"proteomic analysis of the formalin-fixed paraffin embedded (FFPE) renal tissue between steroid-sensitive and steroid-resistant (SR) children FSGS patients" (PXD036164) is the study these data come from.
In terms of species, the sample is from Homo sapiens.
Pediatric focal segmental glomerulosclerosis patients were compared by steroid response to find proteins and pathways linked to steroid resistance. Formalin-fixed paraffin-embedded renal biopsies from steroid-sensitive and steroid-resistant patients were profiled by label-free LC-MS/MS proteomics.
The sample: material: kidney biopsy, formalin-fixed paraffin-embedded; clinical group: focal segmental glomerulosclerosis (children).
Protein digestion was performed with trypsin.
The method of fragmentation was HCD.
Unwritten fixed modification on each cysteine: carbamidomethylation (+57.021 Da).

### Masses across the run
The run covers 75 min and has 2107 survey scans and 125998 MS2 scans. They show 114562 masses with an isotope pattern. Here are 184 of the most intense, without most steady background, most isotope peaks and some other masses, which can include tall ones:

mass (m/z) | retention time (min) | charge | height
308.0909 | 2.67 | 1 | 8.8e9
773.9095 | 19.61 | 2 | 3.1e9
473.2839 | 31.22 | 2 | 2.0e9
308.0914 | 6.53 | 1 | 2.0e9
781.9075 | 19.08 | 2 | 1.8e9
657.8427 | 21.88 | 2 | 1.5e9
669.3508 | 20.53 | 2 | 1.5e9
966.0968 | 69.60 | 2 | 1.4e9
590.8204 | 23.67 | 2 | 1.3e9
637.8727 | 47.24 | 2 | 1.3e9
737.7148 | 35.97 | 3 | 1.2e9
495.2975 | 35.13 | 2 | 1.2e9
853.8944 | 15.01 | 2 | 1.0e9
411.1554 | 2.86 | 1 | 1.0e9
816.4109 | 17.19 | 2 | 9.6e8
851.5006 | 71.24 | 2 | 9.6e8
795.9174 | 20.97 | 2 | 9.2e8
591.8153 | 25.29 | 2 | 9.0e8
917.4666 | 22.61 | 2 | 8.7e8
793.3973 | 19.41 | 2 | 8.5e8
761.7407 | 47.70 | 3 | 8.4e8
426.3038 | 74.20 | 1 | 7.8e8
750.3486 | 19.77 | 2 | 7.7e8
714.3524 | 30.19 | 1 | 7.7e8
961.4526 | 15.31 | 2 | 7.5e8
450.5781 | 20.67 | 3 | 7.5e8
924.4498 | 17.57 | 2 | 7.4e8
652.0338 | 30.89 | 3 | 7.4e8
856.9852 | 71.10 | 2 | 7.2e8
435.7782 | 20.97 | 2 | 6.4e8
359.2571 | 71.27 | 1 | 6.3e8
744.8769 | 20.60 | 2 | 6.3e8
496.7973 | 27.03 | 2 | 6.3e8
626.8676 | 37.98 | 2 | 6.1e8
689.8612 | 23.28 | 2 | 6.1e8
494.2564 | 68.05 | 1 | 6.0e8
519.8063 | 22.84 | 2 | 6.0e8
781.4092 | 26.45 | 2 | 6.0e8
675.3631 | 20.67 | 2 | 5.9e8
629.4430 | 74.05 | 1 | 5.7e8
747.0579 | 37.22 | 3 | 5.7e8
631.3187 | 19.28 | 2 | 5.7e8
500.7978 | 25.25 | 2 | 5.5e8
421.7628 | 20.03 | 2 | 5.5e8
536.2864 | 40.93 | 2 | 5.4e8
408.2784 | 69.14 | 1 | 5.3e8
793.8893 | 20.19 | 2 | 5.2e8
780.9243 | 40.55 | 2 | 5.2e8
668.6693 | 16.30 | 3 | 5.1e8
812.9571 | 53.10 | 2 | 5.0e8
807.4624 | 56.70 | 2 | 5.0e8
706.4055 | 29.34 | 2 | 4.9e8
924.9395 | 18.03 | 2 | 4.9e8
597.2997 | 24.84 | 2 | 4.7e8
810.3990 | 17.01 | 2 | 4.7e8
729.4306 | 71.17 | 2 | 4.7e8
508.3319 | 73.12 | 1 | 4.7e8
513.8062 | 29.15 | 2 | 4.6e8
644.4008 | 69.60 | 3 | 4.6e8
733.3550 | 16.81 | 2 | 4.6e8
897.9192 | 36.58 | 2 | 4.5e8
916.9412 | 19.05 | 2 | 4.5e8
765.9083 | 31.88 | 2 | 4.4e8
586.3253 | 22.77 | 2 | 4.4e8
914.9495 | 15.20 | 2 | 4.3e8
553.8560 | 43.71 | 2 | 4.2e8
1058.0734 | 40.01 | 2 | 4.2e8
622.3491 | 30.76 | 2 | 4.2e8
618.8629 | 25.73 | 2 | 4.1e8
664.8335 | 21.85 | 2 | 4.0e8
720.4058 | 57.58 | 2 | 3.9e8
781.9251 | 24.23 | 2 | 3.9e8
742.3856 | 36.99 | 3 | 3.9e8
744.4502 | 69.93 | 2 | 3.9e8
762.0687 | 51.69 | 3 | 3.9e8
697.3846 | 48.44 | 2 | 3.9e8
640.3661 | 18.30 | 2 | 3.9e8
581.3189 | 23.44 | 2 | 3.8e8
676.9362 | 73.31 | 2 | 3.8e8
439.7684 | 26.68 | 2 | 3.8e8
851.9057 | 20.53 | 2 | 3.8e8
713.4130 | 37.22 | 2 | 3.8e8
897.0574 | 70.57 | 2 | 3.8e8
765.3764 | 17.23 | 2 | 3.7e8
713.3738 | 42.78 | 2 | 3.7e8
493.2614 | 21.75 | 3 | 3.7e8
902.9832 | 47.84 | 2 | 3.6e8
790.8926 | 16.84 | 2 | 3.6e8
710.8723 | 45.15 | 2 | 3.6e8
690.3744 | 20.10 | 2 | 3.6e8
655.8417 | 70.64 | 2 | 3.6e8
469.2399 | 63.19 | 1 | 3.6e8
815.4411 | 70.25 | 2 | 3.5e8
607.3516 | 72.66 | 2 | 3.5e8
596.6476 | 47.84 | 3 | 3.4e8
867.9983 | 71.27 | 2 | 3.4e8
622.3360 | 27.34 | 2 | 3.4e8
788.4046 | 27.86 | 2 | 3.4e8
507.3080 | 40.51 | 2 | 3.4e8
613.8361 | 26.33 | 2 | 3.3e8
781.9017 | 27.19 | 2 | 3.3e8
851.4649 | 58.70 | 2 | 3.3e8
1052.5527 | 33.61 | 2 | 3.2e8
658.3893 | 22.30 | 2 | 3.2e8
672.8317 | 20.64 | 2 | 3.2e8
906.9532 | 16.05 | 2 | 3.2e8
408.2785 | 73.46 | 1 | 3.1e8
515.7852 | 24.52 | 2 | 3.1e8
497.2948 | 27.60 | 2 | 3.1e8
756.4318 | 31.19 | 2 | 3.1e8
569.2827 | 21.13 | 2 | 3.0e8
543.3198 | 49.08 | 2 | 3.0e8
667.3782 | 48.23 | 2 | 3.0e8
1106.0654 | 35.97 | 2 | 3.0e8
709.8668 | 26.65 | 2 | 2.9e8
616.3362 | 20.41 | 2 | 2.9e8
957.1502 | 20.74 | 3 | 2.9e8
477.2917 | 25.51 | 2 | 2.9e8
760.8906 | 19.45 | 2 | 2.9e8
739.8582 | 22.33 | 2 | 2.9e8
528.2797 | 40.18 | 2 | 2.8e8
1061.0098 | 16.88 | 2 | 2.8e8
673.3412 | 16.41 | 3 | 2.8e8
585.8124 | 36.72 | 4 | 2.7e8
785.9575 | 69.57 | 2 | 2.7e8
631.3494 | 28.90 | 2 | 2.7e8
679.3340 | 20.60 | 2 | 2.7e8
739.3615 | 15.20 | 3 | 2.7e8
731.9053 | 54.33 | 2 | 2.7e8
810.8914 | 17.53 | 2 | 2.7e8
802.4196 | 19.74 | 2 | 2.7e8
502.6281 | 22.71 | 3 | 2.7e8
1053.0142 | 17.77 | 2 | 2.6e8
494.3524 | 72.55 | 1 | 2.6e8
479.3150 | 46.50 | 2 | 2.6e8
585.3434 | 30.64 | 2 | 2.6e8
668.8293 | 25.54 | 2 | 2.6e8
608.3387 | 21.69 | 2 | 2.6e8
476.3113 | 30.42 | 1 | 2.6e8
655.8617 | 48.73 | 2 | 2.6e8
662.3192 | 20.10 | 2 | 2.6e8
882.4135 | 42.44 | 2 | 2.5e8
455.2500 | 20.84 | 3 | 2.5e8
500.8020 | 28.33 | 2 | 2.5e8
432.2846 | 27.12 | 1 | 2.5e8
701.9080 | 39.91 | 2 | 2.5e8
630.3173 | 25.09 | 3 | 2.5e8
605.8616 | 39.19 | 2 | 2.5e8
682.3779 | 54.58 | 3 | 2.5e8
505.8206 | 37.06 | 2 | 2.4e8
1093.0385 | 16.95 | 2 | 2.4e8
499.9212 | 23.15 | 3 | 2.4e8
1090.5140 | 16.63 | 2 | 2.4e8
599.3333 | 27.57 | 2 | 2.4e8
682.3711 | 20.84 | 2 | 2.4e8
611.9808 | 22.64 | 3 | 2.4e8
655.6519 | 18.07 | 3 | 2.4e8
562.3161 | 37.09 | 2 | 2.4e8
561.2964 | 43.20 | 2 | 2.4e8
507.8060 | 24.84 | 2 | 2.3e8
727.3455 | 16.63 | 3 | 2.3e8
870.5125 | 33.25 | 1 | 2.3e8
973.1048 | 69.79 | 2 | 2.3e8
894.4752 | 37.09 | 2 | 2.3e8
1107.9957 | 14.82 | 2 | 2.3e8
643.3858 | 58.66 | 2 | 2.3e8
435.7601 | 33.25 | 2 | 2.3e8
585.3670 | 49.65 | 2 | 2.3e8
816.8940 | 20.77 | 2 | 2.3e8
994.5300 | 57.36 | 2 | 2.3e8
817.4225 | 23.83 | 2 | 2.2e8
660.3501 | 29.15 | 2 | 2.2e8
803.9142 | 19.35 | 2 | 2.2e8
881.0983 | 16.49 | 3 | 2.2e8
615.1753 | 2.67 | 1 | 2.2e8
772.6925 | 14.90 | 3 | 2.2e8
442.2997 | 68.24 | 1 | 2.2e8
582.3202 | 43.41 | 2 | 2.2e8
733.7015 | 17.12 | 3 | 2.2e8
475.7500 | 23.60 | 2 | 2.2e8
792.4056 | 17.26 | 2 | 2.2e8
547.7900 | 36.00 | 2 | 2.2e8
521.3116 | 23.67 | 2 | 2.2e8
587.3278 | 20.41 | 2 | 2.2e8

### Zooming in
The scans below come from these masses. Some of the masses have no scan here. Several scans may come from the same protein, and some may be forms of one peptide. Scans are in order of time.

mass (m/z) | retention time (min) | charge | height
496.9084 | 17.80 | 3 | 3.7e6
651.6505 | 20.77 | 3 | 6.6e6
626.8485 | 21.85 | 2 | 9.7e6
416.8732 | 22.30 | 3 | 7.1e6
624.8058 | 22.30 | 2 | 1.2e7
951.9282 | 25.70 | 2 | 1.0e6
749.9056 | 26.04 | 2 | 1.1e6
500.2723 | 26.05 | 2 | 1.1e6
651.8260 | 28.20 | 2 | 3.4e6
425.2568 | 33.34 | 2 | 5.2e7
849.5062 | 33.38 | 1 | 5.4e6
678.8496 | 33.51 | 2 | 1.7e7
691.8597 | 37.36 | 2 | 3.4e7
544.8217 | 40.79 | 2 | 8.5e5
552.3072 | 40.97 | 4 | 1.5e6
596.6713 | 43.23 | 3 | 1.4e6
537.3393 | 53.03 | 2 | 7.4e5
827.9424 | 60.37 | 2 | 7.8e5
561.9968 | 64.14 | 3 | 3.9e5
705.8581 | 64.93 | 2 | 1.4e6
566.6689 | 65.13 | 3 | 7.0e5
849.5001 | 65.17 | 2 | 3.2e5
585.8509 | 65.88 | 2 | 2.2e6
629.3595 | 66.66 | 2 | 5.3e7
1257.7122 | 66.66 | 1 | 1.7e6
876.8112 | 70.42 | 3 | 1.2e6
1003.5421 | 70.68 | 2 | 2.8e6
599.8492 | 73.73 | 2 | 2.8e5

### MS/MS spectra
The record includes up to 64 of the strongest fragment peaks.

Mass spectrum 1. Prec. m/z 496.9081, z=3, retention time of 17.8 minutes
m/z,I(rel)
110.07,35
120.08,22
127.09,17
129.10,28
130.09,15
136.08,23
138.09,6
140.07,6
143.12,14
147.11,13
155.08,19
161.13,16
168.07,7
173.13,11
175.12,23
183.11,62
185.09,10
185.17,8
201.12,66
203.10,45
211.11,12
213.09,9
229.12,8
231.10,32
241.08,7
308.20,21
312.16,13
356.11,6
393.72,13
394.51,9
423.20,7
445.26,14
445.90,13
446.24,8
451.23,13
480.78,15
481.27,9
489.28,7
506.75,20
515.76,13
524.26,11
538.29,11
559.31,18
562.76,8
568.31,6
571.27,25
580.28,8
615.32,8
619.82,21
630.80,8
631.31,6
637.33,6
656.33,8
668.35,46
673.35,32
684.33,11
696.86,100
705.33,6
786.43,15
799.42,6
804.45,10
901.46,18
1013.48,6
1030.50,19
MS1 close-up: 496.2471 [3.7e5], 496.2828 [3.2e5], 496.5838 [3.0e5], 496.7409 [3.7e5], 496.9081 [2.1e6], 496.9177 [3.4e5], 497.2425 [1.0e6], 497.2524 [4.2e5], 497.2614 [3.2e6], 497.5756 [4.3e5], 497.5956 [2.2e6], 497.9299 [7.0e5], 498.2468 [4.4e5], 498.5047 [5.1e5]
Likeliest peptide: unknown

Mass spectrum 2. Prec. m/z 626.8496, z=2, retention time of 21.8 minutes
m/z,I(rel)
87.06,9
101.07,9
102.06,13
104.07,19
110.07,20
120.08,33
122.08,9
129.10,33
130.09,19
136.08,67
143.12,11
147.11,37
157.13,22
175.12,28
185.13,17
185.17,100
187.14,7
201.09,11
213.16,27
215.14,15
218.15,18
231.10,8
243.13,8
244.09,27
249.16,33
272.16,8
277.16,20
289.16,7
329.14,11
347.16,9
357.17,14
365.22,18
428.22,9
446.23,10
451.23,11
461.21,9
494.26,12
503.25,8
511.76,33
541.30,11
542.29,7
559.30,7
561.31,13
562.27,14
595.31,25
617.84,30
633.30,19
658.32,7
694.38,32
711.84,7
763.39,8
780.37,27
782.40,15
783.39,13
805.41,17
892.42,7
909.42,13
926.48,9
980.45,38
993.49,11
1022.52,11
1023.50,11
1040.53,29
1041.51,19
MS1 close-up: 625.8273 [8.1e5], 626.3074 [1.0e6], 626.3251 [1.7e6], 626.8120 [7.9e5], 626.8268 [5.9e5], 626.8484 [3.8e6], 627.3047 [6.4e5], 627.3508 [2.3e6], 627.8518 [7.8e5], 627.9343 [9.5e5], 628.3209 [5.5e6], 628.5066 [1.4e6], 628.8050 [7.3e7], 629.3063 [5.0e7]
Likeliest peptide: KAFEESLSTLK
P(correct): 90%
Peak assignments: 147.11: y1 | 120.08: F immonium | 129.10: y1-H2O | 617.84: parent-H2O(2+) | 130.09: y1-NH3 | 805.41: b7 | 102.06: E immonium | 993.49: b9

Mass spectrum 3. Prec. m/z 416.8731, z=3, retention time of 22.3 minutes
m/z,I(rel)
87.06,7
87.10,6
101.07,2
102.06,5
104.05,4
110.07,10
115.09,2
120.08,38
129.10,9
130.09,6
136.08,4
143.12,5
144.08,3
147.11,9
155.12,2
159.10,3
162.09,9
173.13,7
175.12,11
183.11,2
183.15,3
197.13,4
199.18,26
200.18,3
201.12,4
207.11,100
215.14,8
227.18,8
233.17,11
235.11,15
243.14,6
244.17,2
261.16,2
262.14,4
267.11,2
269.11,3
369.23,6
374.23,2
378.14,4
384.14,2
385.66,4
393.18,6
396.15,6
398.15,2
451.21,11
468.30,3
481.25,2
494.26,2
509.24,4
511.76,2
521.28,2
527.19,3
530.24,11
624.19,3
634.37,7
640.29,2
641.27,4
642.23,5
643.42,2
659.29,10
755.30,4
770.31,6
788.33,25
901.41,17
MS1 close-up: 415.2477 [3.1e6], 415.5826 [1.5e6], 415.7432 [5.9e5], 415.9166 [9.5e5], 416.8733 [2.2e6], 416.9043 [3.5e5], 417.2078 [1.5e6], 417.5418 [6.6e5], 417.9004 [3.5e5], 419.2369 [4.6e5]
Likeliest peptide: SFILEEHMDK
P(correct): 99%
Peak assignments: 207.11: a2 | 120.08: F immonium | 199.18: int(IL-CO) | 788.33: y6 | 901.41: y7 | 235.11: b2 | 451.21: y7(2+) | 530.24: y4 | 233.17: int(FI-CO) | 659.29: y5 | 110.07: H immonium | 129.10: y1-H2O | 147.11: y1 | 215.14: int(LE-CO) | 227.18: int(IL) | 393.18: y3 | 396.15: int(EEH) | 130.09: y1-NH3 | 243.14: int(LE) | 770.31: y6-H2O | 102.06: E immonium | 385.66: y6-H2O(2+) | 262.14: y2 | 641.27: y5-H2O | 378.14: int(EEH-H2O) | 509.24: int(LEEH) | 104.05: M immonium | 269.11: int(HM) | 200.18: int(IL-CO) isotope | 267.11: int(EH) | 261.16: int(FI) | 398.15: int(EHM) | 384.14: int(HMD)

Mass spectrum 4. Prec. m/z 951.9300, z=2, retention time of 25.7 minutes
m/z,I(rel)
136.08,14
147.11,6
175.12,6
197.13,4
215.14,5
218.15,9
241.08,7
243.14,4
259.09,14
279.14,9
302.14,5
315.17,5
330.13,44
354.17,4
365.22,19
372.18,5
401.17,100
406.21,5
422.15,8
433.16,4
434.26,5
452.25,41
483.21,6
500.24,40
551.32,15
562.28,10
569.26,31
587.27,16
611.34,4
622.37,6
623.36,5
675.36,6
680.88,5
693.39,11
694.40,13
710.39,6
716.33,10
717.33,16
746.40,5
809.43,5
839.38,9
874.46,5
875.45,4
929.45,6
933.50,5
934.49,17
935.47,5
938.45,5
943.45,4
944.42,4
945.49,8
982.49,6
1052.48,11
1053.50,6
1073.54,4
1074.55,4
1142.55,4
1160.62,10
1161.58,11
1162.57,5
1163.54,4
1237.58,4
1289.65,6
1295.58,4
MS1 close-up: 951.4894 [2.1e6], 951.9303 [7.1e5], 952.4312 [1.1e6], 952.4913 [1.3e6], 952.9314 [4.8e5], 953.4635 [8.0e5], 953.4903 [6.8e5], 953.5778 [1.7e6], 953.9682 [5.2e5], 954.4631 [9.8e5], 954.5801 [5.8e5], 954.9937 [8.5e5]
Likeliest peptide: EEYMLNNAVGSCQKPY
P(correct): 75%
Close rivals: none of these (25%)
Peak assignments: 259.09: b2 | 136.08: Y immonium | 839.38: y7 | 279.14: y2 | 241.08: b2-H2O | 938.45: y8 | 1237.58: y11

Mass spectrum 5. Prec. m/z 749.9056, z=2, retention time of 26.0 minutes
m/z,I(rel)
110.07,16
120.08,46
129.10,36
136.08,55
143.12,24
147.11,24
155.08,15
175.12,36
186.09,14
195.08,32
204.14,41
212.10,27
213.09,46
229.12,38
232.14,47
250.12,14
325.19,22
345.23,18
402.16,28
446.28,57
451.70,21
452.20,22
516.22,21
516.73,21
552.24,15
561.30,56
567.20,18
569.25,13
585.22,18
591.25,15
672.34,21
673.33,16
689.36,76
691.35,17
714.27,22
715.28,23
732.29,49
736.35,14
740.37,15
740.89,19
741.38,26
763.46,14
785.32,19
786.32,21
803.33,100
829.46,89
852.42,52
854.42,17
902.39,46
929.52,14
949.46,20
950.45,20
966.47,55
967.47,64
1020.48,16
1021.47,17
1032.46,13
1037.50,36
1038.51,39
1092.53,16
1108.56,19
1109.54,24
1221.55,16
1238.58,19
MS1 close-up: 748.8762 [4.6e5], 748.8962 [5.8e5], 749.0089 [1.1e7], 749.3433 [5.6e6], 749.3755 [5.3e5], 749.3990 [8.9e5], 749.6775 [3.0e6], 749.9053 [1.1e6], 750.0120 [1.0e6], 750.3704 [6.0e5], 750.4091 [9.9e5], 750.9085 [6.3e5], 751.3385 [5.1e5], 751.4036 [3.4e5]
Likeliest peptide: K[Methyl]FFNVLTTNTDGK
P(correct): 25%
Close rivals: none of these (75%)
Peak assignments: 120.08: F immonium | 204.14: y2 | 129.10: y1-H2O | 741.38: parent-NH3(2+) | 147.11: y1 | 740.89: parent-H2O(2+) | 736.35: y7 | 763.46: b6

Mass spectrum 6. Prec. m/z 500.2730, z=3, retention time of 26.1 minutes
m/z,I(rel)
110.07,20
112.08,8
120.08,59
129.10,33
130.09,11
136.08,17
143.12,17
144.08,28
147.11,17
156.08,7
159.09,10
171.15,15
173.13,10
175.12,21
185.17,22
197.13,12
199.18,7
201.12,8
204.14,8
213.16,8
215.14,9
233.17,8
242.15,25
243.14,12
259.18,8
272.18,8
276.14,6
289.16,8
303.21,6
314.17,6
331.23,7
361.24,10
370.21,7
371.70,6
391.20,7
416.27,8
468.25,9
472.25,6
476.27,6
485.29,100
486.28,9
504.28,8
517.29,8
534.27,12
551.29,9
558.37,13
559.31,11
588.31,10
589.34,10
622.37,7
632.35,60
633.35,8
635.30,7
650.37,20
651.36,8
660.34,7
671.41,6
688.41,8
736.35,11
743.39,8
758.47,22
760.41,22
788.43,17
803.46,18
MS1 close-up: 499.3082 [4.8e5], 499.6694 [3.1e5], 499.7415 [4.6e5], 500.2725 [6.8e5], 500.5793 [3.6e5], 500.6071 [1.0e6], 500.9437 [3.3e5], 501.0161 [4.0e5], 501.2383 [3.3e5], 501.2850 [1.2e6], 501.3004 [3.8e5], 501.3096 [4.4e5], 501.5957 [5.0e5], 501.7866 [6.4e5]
Likeliest peptide: K[Methyl]FFNVLTTNTDGK
P(correct): 90%
Peak assignments: 632.35: b5-H2O | 120.08: F immonium | 129.10: y1-H2O | 650.37: b5 | 147.11: y1 | 534.27: b4-NH3 | 736.35: y7 | 130.09: y1-NH3 | 204.14: y2 | 272.18: b2-H2O | 633.35: b5-NH3 | 635.30: y6

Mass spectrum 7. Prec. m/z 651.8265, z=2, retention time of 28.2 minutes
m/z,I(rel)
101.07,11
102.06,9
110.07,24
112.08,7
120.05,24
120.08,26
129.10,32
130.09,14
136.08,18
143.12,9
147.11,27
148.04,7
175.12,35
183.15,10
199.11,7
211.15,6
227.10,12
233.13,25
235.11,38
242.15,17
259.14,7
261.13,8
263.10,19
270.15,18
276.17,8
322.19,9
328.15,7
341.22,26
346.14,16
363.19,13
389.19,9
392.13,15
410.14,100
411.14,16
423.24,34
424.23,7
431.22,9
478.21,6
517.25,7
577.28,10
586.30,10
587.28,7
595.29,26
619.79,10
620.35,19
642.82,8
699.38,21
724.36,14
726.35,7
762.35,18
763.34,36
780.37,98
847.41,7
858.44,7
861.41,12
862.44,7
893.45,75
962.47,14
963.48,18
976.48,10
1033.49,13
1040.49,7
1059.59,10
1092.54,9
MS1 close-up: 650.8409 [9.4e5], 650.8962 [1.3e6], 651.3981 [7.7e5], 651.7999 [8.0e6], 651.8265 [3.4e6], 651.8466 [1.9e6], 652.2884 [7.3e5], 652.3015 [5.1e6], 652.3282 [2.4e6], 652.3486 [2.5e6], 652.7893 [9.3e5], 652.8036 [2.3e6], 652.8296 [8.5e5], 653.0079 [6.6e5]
Likeliest peptide: [Formyl]-AGIATHFVDSEK
P(correct): 75%
Close rivals: none of these (25%)
Peak assignments: 129.10: y1-H2O | 147.11: y1 | 120.08: F immonium | 110.07: H immonium | 270.15: b3 | 242.15: a3 | 962.47: y8 | 724.36: y6 | 130.09: y1-NH3 | 1033.49: y9 | 363.19: y3 | 861.41: y7 | 577.28: y5 | 102.06: E immonium | 642.82: parent-H2O(2+) | 517.25: y9(2+) | 726.35: b7 | 478.21: y4

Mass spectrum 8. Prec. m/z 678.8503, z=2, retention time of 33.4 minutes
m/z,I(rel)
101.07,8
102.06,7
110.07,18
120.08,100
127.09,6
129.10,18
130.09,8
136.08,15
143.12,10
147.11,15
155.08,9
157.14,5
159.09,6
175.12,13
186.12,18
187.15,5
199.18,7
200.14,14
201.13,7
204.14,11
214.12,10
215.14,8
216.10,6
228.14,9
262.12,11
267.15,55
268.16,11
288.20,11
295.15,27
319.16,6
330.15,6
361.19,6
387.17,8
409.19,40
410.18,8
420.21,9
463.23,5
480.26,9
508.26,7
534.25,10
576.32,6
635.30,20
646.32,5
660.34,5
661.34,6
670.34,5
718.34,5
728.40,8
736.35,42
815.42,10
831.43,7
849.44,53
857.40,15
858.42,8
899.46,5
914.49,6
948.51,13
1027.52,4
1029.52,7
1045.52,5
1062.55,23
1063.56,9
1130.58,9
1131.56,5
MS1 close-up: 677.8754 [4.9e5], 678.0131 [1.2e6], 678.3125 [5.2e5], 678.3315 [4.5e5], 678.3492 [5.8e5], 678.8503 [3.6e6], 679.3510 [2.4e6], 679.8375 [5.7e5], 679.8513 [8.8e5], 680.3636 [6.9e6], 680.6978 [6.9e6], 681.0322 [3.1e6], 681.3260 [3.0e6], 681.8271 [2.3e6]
Compared with scan 6, this peptide measures about 142.11 Da lighter. Recurring here: that scan's y1, y2, y6 and y7. Moved by the same mass: scan 6's b5 to 508.26 (b4 here).
Likeliest peptide: FFNVLTTNTDGK
P(correct): 99%
Peak assignments: 120.08: F immonium | 267.15: a2 | 849.44: y8 | 736.35: y7 | 409.19: b3 | 295.15: b2 | 1062.55: y10 | 635.30: y6 | 129.10: y1-H2O | 186.12: y2-H2O | 147.11: y1 | 948.51: y9 | 262.12: int(FN) | 204.14: y2 | 534.25: y5 | 214.12: int(NV) | 480.26: a4 | 420.21: y4 | 130.09: y1-NH3 | 215.14: int(LT) | 508.26: b4 | 831.43: y8-H2O | 319.16: y3 | 216.10: int(TN) | 670.34: parent-NH3(2+) | 187.15: int(LT-CO) | 1045.52: y10-NH3 | 718.34: y7-H2O

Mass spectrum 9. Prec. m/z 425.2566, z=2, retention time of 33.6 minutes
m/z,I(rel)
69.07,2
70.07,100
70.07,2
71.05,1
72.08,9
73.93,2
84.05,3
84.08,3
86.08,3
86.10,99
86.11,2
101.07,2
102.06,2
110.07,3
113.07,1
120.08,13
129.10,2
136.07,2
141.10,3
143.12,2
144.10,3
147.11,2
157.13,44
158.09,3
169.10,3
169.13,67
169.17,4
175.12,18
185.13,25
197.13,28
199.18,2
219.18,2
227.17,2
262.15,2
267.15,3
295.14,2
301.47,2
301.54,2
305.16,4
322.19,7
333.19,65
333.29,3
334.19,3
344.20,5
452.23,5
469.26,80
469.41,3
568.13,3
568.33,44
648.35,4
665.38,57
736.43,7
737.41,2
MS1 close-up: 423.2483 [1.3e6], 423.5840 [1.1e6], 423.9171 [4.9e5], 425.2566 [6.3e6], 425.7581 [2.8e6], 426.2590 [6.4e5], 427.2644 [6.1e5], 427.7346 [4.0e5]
Likeliest peptide: IAPVFFR
P(correct): 99%
Peak assignments: 70.07: P immonium | 86.10: L/I immonium | 469.26: y3 | 169.13: int(PV-CO) | 333.19: y5(2+) | 665.38: y5 | 157.13: a2 | 568.33: y4 | 197.13: int(PV) | 185.13: b2 | 175.12: y1 | 120.08: F immonium | 72.08: V immonium | 322.19: y2 | 344.20: int(PVF) | 452.23: y3-NH3 | 648.35: y5-NH3 | 305.16: y2-NH3 | 169.10: int(AP) | 141.10: int(AP-CO) | 158.09: y1-NH3

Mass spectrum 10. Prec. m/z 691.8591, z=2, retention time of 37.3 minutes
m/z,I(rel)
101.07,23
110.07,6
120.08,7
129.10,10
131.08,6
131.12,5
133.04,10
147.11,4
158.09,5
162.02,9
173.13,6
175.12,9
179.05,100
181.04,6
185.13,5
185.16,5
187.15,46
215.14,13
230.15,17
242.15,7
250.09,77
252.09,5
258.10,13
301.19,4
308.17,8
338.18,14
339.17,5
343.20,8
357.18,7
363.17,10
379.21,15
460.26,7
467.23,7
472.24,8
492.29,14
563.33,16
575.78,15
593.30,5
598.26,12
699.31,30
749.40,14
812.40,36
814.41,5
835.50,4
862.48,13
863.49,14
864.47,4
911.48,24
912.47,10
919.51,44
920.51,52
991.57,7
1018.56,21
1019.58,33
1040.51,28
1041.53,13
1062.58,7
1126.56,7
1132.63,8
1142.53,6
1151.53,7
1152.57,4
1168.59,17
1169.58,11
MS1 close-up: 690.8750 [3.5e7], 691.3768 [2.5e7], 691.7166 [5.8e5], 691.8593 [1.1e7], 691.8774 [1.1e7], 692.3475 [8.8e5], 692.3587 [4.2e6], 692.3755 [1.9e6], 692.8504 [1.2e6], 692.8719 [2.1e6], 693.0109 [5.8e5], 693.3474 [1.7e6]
Likeliest peptide: TLQEVLTMEYR
P(correct): 99%
Peak assignments: 187.15: a2 | 812.40: y6 | 699.31: y5 | 1040.51: y8 | 911.48: y7 | 101.07: Q immonium | 1168.59: y9 | 575.78: y9-H2O(2+) | 338.18: y2 | 215.14: b2 | 598.26: y4 | 175.12: y1 | 472.24: b4 | 343.20: b3 | 467.23: y3 | 1151.53: y9-NH3 | 158.09: y1-NH3

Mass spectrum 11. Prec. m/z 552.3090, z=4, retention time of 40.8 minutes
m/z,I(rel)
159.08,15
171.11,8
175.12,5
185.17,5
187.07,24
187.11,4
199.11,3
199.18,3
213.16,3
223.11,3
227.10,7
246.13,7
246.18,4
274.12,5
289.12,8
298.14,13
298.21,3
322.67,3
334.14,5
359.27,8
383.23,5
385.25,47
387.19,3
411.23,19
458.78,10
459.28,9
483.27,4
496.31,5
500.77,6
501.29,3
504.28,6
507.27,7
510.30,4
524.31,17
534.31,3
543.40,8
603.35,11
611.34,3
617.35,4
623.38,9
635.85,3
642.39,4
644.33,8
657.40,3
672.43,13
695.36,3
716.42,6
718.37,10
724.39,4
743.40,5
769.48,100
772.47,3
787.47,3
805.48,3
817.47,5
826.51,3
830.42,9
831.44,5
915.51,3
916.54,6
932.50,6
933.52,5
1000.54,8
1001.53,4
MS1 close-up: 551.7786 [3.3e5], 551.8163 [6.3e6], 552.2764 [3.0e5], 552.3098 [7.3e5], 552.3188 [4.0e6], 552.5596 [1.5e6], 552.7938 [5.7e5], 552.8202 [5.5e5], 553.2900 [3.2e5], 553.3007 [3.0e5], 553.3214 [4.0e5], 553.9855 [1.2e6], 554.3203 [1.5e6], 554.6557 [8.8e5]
Likeliest peptide: VALIHGITMGGGVGLSVHGQFR
P(correct): 90%
Peak assignments: 830.42: y7 | 171.11: b2 | 644.33: y5 | 1000.54: y9 | 507.27: y4 | 500.77: y9(2+) | 175.12: y1 | 743.40: y6 | 635.85: y13(2+) | 805.48: b8 | 787.47: b8-H2O | 322.67: y5(2+)

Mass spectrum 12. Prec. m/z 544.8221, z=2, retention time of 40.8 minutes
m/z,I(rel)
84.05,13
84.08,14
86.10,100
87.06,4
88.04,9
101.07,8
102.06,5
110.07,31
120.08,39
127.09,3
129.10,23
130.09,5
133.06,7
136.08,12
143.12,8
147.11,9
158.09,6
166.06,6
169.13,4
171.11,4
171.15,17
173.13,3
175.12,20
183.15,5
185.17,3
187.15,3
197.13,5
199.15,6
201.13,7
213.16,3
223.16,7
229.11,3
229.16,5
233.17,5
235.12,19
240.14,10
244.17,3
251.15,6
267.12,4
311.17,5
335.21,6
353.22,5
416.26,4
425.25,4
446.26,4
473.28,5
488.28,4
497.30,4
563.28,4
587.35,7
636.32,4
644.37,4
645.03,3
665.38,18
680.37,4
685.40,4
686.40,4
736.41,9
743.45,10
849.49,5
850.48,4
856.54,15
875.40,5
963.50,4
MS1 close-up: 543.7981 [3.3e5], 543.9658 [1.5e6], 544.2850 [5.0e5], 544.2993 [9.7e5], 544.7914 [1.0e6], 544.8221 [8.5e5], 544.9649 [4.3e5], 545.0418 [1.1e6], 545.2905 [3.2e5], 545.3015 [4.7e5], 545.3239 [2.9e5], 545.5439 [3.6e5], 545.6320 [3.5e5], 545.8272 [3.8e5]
Likeliest peptide: [Gln->pyro-Glu]-QKIAPVFFR
P(correct): 95%
Peak assignments: 86.10: L/I immonium | 120.08: F immonium | 175.12: y1 | 665.38: y5 | 84.08: K-NH3 immonium | 84.05: a1 | 240.14: b2 | 736.41: y6 | 101.07: Q immonium | 335.21: b3-H2O | 158.09: y1-NH3 | 353.22: b3 | 849.49: y7 | 425.25: y7(2+)

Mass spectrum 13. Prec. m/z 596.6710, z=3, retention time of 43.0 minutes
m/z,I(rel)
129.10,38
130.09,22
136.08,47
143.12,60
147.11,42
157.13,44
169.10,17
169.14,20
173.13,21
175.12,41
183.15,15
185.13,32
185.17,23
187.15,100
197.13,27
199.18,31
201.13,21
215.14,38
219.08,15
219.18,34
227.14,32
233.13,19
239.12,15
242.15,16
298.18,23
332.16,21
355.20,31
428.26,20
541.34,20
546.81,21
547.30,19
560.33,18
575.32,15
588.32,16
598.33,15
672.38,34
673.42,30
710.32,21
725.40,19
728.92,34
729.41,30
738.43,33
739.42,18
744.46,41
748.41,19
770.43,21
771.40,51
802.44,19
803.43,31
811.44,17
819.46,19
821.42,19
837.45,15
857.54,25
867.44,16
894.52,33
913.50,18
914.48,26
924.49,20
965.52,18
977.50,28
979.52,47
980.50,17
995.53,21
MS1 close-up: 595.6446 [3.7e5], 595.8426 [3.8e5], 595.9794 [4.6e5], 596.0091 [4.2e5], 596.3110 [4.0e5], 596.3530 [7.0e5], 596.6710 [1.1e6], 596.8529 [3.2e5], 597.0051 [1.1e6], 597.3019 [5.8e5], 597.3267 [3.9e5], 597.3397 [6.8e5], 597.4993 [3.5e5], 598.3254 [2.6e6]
Likeliest peptide: LAM[Oxidation]LEEDLLALK[Methyl]SPSK
P(correct): 85%
Close rivals: none of these (15%)
Peak assignments: 157.13: a2 | 147.11: y1 | 744.46: y7 | 129.10: y1-H2O | 728.92: y13(2+) | 672.38: y12(2+) | 185.13: b2 | 673.42: y6 | 729.41: b13(2+) | 857.54: y8 | 130.09: y1-NH3 | 332.16: b3 | 802.44: y14(2+) | 560.33: y5

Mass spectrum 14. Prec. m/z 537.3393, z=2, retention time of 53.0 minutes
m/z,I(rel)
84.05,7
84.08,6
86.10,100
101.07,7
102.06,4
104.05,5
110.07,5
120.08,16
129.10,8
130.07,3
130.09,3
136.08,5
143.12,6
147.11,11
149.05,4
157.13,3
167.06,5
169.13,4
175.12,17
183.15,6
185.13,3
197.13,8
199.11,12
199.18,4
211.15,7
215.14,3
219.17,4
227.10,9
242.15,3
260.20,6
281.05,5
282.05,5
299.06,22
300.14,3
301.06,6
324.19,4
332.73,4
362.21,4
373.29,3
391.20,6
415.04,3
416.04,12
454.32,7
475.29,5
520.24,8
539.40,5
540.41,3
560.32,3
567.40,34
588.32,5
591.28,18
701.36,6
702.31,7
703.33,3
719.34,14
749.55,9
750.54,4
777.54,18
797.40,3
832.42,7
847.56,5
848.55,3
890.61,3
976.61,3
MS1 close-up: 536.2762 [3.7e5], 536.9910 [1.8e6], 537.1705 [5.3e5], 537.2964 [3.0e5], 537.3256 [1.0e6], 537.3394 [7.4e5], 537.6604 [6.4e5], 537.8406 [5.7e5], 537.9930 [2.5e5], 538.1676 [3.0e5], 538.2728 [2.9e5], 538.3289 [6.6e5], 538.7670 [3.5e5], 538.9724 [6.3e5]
Likeliest peptide: PETFLIIIK
P(correct): 60%
Close rivals: none of these (40%)
Peak assignments: 86.10: L/I immonium | 120.08: F immonium | 199.11: a2 | 147.11: y1 | 227.10: b2 | 129.10: y1-H2O | 84.05: E-H2O immonium | 260.20: y2 | 84.08: K-NH3 immonium | 847.56: y7 | 475.29: int(TFLI) | 102.06: E immonium | 362.21: int(TFL) | 976.61: y8 | 130.09: y1-NH3 | 373.29: y3

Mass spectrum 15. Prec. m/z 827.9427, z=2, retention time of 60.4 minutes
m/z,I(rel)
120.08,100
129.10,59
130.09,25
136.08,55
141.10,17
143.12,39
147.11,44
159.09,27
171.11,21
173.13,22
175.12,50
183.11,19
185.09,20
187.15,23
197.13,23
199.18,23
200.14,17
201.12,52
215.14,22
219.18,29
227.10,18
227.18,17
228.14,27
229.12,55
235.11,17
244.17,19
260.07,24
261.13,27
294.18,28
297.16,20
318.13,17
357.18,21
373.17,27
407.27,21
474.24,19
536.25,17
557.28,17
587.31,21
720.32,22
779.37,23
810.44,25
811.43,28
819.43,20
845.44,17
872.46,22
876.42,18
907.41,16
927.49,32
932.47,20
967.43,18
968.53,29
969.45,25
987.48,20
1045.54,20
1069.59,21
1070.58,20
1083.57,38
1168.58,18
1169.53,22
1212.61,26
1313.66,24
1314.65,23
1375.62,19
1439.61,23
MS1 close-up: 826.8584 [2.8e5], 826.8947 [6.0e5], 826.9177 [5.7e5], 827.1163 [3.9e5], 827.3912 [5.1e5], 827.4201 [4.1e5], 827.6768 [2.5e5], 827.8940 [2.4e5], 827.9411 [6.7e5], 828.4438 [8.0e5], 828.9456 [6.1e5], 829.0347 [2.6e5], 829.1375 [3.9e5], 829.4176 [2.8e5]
Likeliest peptide: LDLTEK[Formyl]DYEILFK
P(correct): 90%
Peak assignments: 120.08: F immonium | 129.10: y1-H2O | 229.12: b2 | 136.08: Y immonium | 201.12: a2 | 147.11: y1 | 1083.57: y8 | 927.49: y7 | 294.18: y2 | 1212.61: y9 | 130.09: y1-NH3 | 1313.66: y10 | 407.27: y3 | 819.43: parent-NH3(2+)

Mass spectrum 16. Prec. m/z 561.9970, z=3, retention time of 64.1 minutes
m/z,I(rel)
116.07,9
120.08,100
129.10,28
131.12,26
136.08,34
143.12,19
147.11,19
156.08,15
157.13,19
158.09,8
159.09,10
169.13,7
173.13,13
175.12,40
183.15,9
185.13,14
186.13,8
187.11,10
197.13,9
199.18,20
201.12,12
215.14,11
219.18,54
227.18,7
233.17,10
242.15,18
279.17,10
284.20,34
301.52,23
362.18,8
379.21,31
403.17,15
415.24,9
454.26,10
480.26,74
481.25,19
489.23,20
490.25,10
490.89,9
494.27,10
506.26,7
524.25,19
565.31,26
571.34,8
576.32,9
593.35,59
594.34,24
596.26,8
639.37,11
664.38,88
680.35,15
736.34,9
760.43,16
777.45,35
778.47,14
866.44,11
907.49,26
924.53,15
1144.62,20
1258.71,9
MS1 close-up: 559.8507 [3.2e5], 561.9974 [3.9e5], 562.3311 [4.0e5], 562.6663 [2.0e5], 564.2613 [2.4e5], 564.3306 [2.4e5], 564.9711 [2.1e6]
Likeliest peptide: LQGKLGYFLALTGFR
P(correct): 99%
Peak assignments: 120.08: F immonium | 664.38: y6 | 480.26: y4 | 593.35: y5 | 175.12: y1 | 777.45: y7 | 136.08: Y immonium | 379.21: y3 | 907.49: b8 | 594.34: b11-NH3(2+) | 1144.62: y10 | 157.13: int(LA-CO) | 242.15: b2 | 760.43: b7 | 924.53: y8 | 185.13: int(LA) | 215.14: int(LT) | 454.26: b8(2+) | 576.32: y5-NH3 | 362.18: y3-NH3 | 158.09: y1-NH3

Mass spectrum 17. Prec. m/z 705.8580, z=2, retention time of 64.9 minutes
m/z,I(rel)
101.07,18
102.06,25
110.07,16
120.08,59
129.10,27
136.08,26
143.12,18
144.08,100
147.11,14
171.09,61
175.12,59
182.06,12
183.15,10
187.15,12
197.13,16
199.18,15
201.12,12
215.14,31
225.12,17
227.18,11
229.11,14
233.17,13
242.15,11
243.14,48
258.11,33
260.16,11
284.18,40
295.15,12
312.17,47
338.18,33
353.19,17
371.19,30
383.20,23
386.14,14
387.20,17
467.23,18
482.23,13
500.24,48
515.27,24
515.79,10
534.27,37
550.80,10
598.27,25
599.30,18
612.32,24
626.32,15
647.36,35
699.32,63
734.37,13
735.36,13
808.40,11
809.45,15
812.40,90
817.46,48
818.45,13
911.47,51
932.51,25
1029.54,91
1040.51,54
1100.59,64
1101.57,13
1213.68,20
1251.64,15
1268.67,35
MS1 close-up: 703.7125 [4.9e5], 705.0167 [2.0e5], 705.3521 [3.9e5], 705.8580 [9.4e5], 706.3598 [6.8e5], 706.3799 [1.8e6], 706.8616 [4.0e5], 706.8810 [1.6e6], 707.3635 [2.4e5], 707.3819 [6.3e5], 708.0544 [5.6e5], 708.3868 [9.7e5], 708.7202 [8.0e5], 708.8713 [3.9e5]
Compared with scan 10, this peptide measures about 28.00 Da heavier. Shared peaks include that scan's y1, y2, y3, y4, y5, y6, y7 and y8. Shifted by that mass: scan 10's b2 to 243.14, b3 to 371.19, b4 to 500.24.
Likeliest peptide: [Formyl]-TLQEVLTMEYR
P(correct): 85%
Close rivals: none of these (15%)
Peak assignments: 812.40: y6 | 699.32: y5 | 175.12: y1 | 1040.51: y8 | 911.47: y7 | 500.24: b4 | 243.14: b2 | 338.18: y2 | 215.14: a2 | 371.19: b3 | 136.08: Y immonium | 598.27: y4 | 102.06: a1 | 467.23: y3 | 101.07: Q immonium | 599.30: b5 | 353.19: b3-H2O | 225.12: b2-H2O | 482.23: b4-H2O

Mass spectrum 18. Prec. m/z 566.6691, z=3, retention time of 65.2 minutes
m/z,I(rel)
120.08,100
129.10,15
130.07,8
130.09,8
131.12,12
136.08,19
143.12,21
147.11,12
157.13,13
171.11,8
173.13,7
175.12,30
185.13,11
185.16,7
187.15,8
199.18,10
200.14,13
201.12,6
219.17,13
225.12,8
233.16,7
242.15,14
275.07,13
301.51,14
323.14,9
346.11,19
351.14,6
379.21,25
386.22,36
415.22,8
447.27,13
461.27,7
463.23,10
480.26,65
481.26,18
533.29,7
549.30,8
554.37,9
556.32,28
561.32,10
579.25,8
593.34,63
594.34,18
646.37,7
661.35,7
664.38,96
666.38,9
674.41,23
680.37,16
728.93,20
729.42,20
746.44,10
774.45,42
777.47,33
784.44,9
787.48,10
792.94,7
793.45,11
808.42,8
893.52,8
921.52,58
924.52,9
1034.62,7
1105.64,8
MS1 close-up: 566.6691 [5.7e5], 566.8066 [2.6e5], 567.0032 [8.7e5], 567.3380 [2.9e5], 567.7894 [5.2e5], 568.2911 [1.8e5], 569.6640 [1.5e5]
Relative to scan 16, the neutral mass is about 14.02 Da heavier. Shared peaks include scan 16's b2, y1, y3, y4, y5, y6, y7 and y8. Moved by the same mass, divided by the ion's charge: that scan's b7 to 774.45, b8 to 921.52, b8(2+) to 461.27.
Likeliest peptide: LQGK[Methyl]LGYFLALTGFR
P(correct): 85%
Close rivals: none of these (15%)
Peak assignments: 120.08: F immonium | 664.38: y6 | 480.26: y4 | 593.34: y5 | 921.52: b8 | 774.45: b7 | 777.47: y7 | 175.12: y1 | 379.21: y3 | 143.12: int(LG-CO) | 728.93: y13(2+) | 136.08: Y immonium | 242.15: b2 | 157.13: int(LA-CO) | 200.14: int(GK[Methyl]) | 185.13: int(LA) | 463.23: y4-NH3 | 924.52: y8 | 554.37: b5 | 784.44: y14-NH3(2+) | 1105.64: b10 | 225.12: b2-NH3 | 171.11: int(LG) | 792.94: y14(2+) | 461.27: b8(2+) | 646.37: y6-H2O | 1034.62: b9

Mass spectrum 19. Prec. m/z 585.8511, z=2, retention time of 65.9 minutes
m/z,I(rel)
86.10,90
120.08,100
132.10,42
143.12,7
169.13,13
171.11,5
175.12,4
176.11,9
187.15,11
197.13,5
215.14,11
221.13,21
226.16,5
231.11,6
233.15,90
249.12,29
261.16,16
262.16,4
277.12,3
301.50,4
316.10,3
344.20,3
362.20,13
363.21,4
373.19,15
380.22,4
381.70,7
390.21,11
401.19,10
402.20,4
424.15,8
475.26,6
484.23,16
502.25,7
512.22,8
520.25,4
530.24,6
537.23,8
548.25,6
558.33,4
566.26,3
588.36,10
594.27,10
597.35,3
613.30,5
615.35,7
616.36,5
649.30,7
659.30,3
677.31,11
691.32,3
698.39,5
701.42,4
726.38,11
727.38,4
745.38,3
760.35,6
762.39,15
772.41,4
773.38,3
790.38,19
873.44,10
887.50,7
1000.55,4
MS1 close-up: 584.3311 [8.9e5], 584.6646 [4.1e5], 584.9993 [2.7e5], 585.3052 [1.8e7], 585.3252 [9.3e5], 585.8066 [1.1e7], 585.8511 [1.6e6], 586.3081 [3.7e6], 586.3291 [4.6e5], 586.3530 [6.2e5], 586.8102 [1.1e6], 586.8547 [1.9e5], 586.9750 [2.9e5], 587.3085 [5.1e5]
Likeliest peptide: GILDALLQTAR
P(correct): 90%
Peak assignments: 86.10: L/I immonium | 143.12: a2 | 887.50: y8 | 475.26: y4 | 171.11: b2 | 175.12: y1 | 701.42: y6
Likely interfering peptide: IFEM[Oxidation]GPVFTL [z=2] - 132.10: y1 | 233.15: y2 | 261.16: b2 | 380.22: y3 | 390.21: b3 | 691.32: b6 | 790.38: b7

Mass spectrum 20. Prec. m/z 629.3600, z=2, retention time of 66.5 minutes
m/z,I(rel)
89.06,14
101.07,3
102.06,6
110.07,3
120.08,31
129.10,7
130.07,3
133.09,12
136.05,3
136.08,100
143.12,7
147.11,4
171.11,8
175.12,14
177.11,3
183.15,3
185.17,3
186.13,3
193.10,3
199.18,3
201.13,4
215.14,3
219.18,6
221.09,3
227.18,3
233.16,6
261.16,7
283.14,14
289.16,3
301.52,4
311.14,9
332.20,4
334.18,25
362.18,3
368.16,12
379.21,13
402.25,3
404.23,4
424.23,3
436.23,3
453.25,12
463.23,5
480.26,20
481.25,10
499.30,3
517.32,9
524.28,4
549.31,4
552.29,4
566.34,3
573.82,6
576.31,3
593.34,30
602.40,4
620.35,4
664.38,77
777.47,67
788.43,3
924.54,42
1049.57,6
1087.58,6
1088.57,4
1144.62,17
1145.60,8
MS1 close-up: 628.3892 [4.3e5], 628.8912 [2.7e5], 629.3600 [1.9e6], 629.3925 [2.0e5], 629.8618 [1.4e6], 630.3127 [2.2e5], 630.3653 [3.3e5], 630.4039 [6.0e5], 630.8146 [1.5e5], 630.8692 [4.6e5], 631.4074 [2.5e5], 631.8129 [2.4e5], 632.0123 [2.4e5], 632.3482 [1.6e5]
Compared with scan 16, this peptide measures about 426.26 Da lighter. Recurring here: scan 16's y1, y3, y4, y5, y6, y7, y8 and y10. Moved by the same mass: scan 16's b7 to 334.18 (b3 here).
Likeliest peptide: LGYFLALTGFR
P(correct): 99%
Peak assignments: 136.08: Y immonium | 664.38: y6 | 777.47: y7 | 924.54: y8 | 120.08: F immonium | 593.34: y5 | 334.18: b3 | 480.26: y4 | 1144.62: y10 | 283.14: int(YF-CO) | 175.12: y1 | 379.21: y3 | 368.16: int(GYF) | 453.25: a4 | 481.25: b4 | 311.14: int(YF) | 171.11: b2 | 143.12: a2 | 261.16: int(FL) | 233.16: int(FL-CO) | 463.23: b4-H2O | 332.20: int(FLA) | 620.35: parent-H2O(2+) | 362.18: y3-NH3 | 221.09: int(GY) | 193.10: int(GY-CO) | 424.23: int(YFL) | 215.14: int(LT)

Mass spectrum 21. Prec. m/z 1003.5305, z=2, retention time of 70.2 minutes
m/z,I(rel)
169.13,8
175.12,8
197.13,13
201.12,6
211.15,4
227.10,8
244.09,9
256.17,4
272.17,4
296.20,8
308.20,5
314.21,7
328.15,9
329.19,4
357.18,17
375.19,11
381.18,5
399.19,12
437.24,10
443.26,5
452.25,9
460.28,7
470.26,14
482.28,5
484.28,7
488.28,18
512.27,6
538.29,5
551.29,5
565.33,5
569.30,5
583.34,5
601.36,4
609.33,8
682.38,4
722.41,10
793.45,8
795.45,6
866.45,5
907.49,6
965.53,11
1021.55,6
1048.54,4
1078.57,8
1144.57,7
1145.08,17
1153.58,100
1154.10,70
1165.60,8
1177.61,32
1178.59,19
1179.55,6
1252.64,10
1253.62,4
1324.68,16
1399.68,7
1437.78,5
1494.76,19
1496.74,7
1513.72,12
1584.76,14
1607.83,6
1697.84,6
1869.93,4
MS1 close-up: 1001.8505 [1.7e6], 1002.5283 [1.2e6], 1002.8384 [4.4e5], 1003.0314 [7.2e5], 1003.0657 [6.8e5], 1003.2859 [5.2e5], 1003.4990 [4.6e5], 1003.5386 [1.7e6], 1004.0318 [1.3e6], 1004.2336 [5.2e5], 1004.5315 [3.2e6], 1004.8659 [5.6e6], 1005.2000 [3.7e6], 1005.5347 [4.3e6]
Likeliest peptide: PETAIGLFPDVGGGYFLPR
P(correct): 99%
Peak assignments: 1177.61: y11 | 1494.76: y14 | 1324.68: y12 | 399.19: b4 | 965.53: y9 | 328.15: b3 | 175.12: y1 | 227.10: b2 | 484.28: a5 | 512.27: b5 | 381.18: b4-H2O | 551.29: b6-H2O | 569.30: b6 | 866.45: y8 | 272.17: y2 | 682.38: b7

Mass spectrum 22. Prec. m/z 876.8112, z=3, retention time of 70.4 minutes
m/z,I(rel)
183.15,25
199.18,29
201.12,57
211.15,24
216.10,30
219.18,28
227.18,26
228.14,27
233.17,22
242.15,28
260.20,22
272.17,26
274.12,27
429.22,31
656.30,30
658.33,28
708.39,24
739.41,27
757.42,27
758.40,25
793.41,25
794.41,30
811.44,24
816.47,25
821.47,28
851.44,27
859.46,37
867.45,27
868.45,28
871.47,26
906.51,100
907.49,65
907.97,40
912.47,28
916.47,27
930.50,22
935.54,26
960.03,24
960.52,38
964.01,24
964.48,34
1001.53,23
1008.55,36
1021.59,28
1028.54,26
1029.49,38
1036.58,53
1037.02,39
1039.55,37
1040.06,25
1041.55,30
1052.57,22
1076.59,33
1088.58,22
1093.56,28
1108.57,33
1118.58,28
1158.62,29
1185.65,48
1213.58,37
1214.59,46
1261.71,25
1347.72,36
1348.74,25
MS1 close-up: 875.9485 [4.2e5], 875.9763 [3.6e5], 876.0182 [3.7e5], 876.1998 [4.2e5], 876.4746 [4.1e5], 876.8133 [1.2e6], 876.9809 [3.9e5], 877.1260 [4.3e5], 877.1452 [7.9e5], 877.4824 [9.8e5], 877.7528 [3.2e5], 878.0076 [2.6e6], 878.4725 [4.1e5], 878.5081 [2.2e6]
Likeliest peptide: no confident match

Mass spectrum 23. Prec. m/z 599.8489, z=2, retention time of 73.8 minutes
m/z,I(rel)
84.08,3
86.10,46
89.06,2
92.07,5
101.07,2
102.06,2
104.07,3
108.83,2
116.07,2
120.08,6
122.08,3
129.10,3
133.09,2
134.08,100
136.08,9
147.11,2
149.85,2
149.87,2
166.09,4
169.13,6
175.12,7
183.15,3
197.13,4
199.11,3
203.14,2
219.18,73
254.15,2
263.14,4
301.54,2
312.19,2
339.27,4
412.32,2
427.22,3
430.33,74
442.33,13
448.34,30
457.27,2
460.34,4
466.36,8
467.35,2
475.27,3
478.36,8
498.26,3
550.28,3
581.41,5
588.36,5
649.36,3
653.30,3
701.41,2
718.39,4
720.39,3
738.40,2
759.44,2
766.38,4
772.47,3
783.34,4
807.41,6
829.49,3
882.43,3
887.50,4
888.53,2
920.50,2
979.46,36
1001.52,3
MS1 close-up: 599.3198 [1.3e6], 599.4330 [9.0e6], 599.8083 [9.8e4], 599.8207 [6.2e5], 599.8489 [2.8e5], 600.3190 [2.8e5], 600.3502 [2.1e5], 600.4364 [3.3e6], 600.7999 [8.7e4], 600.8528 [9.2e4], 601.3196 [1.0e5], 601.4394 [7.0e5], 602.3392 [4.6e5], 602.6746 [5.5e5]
Likeliest peptide: [Formyl]-GILDALLQTAR
P(correct): 40%
Close rivals: none of these (60%)
Peak assignments: 86.10: L/I immonium | 175.12: y1 | 588.36: y5 | 887.50: y8 | 427.22: b4 | 199.11: b2 | 498.26: b5 | 772.47: y7 | 475.27: y4 | 312.19: b3 | 101.07: Q immonium

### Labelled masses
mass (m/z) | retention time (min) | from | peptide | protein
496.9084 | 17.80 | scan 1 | unassigned | -
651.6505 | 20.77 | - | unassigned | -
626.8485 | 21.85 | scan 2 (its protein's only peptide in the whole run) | KAFEESLSTLK | ECE1 (rests on one peptide)
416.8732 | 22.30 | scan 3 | SFILEEHMDK | HIBCH
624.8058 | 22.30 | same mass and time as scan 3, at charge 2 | SFILEEHMDK | HIBCH
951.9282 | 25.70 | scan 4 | EEYMLNNAVGSCQKPY (uncertain) | HIBCH, if the peptide is right
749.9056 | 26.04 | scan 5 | K[Methyl]FFNVLTTNTDGK (only a guess) | GGH, if the peptide is right
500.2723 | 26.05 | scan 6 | K[Methyl]FFNVLTTNTDGK | GGH
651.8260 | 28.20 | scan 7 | [Formyl]-AGIATHFVDSEK (uncertain) | HIBCH, if the peptide is right
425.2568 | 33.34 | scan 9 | IAPVFFR | HIBCH
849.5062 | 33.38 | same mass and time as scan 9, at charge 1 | IAPVFFR | HIBCH
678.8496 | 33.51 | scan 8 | FFNVLTTNTDGK | GGH
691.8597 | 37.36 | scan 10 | TLQEVLTMEYR | HIBCH
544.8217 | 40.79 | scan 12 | [Gln->pyro-Glu]-QKIAPVFFR | HIBCH
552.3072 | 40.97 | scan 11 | VALIHGITMGGGVGLSVHGQFR | HIBCH
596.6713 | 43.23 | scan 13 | LAM[Oxidation]LEEDLLALK[Methyl]SPSK | HIBCH
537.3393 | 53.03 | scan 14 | PETFLIIIK (uncertain) | HIBCH, if the peptide is right
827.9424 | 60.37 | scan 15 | LDLTEK[Formyl]DYEILFK | GGH
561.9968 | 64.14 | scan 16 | LQGKLGYFLALTGFR | HIBCH
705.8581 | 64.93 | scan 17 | [Formyl]-TLQEVLTMEYR | HIBCH
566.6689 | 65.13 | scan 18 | LQGK[Methyl]LGYFLALTGFR | HIBCH
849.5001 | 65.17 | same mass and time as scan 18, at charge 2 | LQGK[Methyl]LGYFLALTGFR | HIBCH
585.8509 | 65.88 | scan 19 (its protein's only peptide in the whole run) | GILDALLQTAR | SLC25A35 (rests on one peptide)
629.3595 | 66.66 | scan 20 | LGYFLALTGFR | HIBCH
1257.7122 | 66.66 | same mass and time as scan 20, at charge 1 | LGYFLALTGFR | HIBCH
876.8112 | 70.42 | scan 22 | unassigned | -
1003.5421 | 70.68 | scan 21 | PETAIGLFPDVGGGYFLPR | HIBCH
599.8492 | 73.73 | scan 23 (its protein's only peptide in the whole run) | [Formyl]-GILDALLQTAR (only a guess) | SLC25A35, if the peptide is right (rests on one peptide)

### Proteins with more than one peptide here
- Scans 3, 9, 10, 11, 12, 13, 16, 17, 18, 20 and 21: 9 peptides of 3-hydroxyisobutyryl-CoA hydrolase, mitochondrial (HIBCH, Q6NVY1). These scans cover residues 111-119, 136-157, 168-201, 222-237, 258-267 and 321-331 of its 386 residues. Scans 4, 7 and 14 may belong here too.
- Scans 6, 8 and 15: 3 peptides of Gamma-glutamyl hydrolase (GGH, Q92820). These scans cover residues 76-88 and 212-224 of its 318 residues. Scan 5 may belong here too.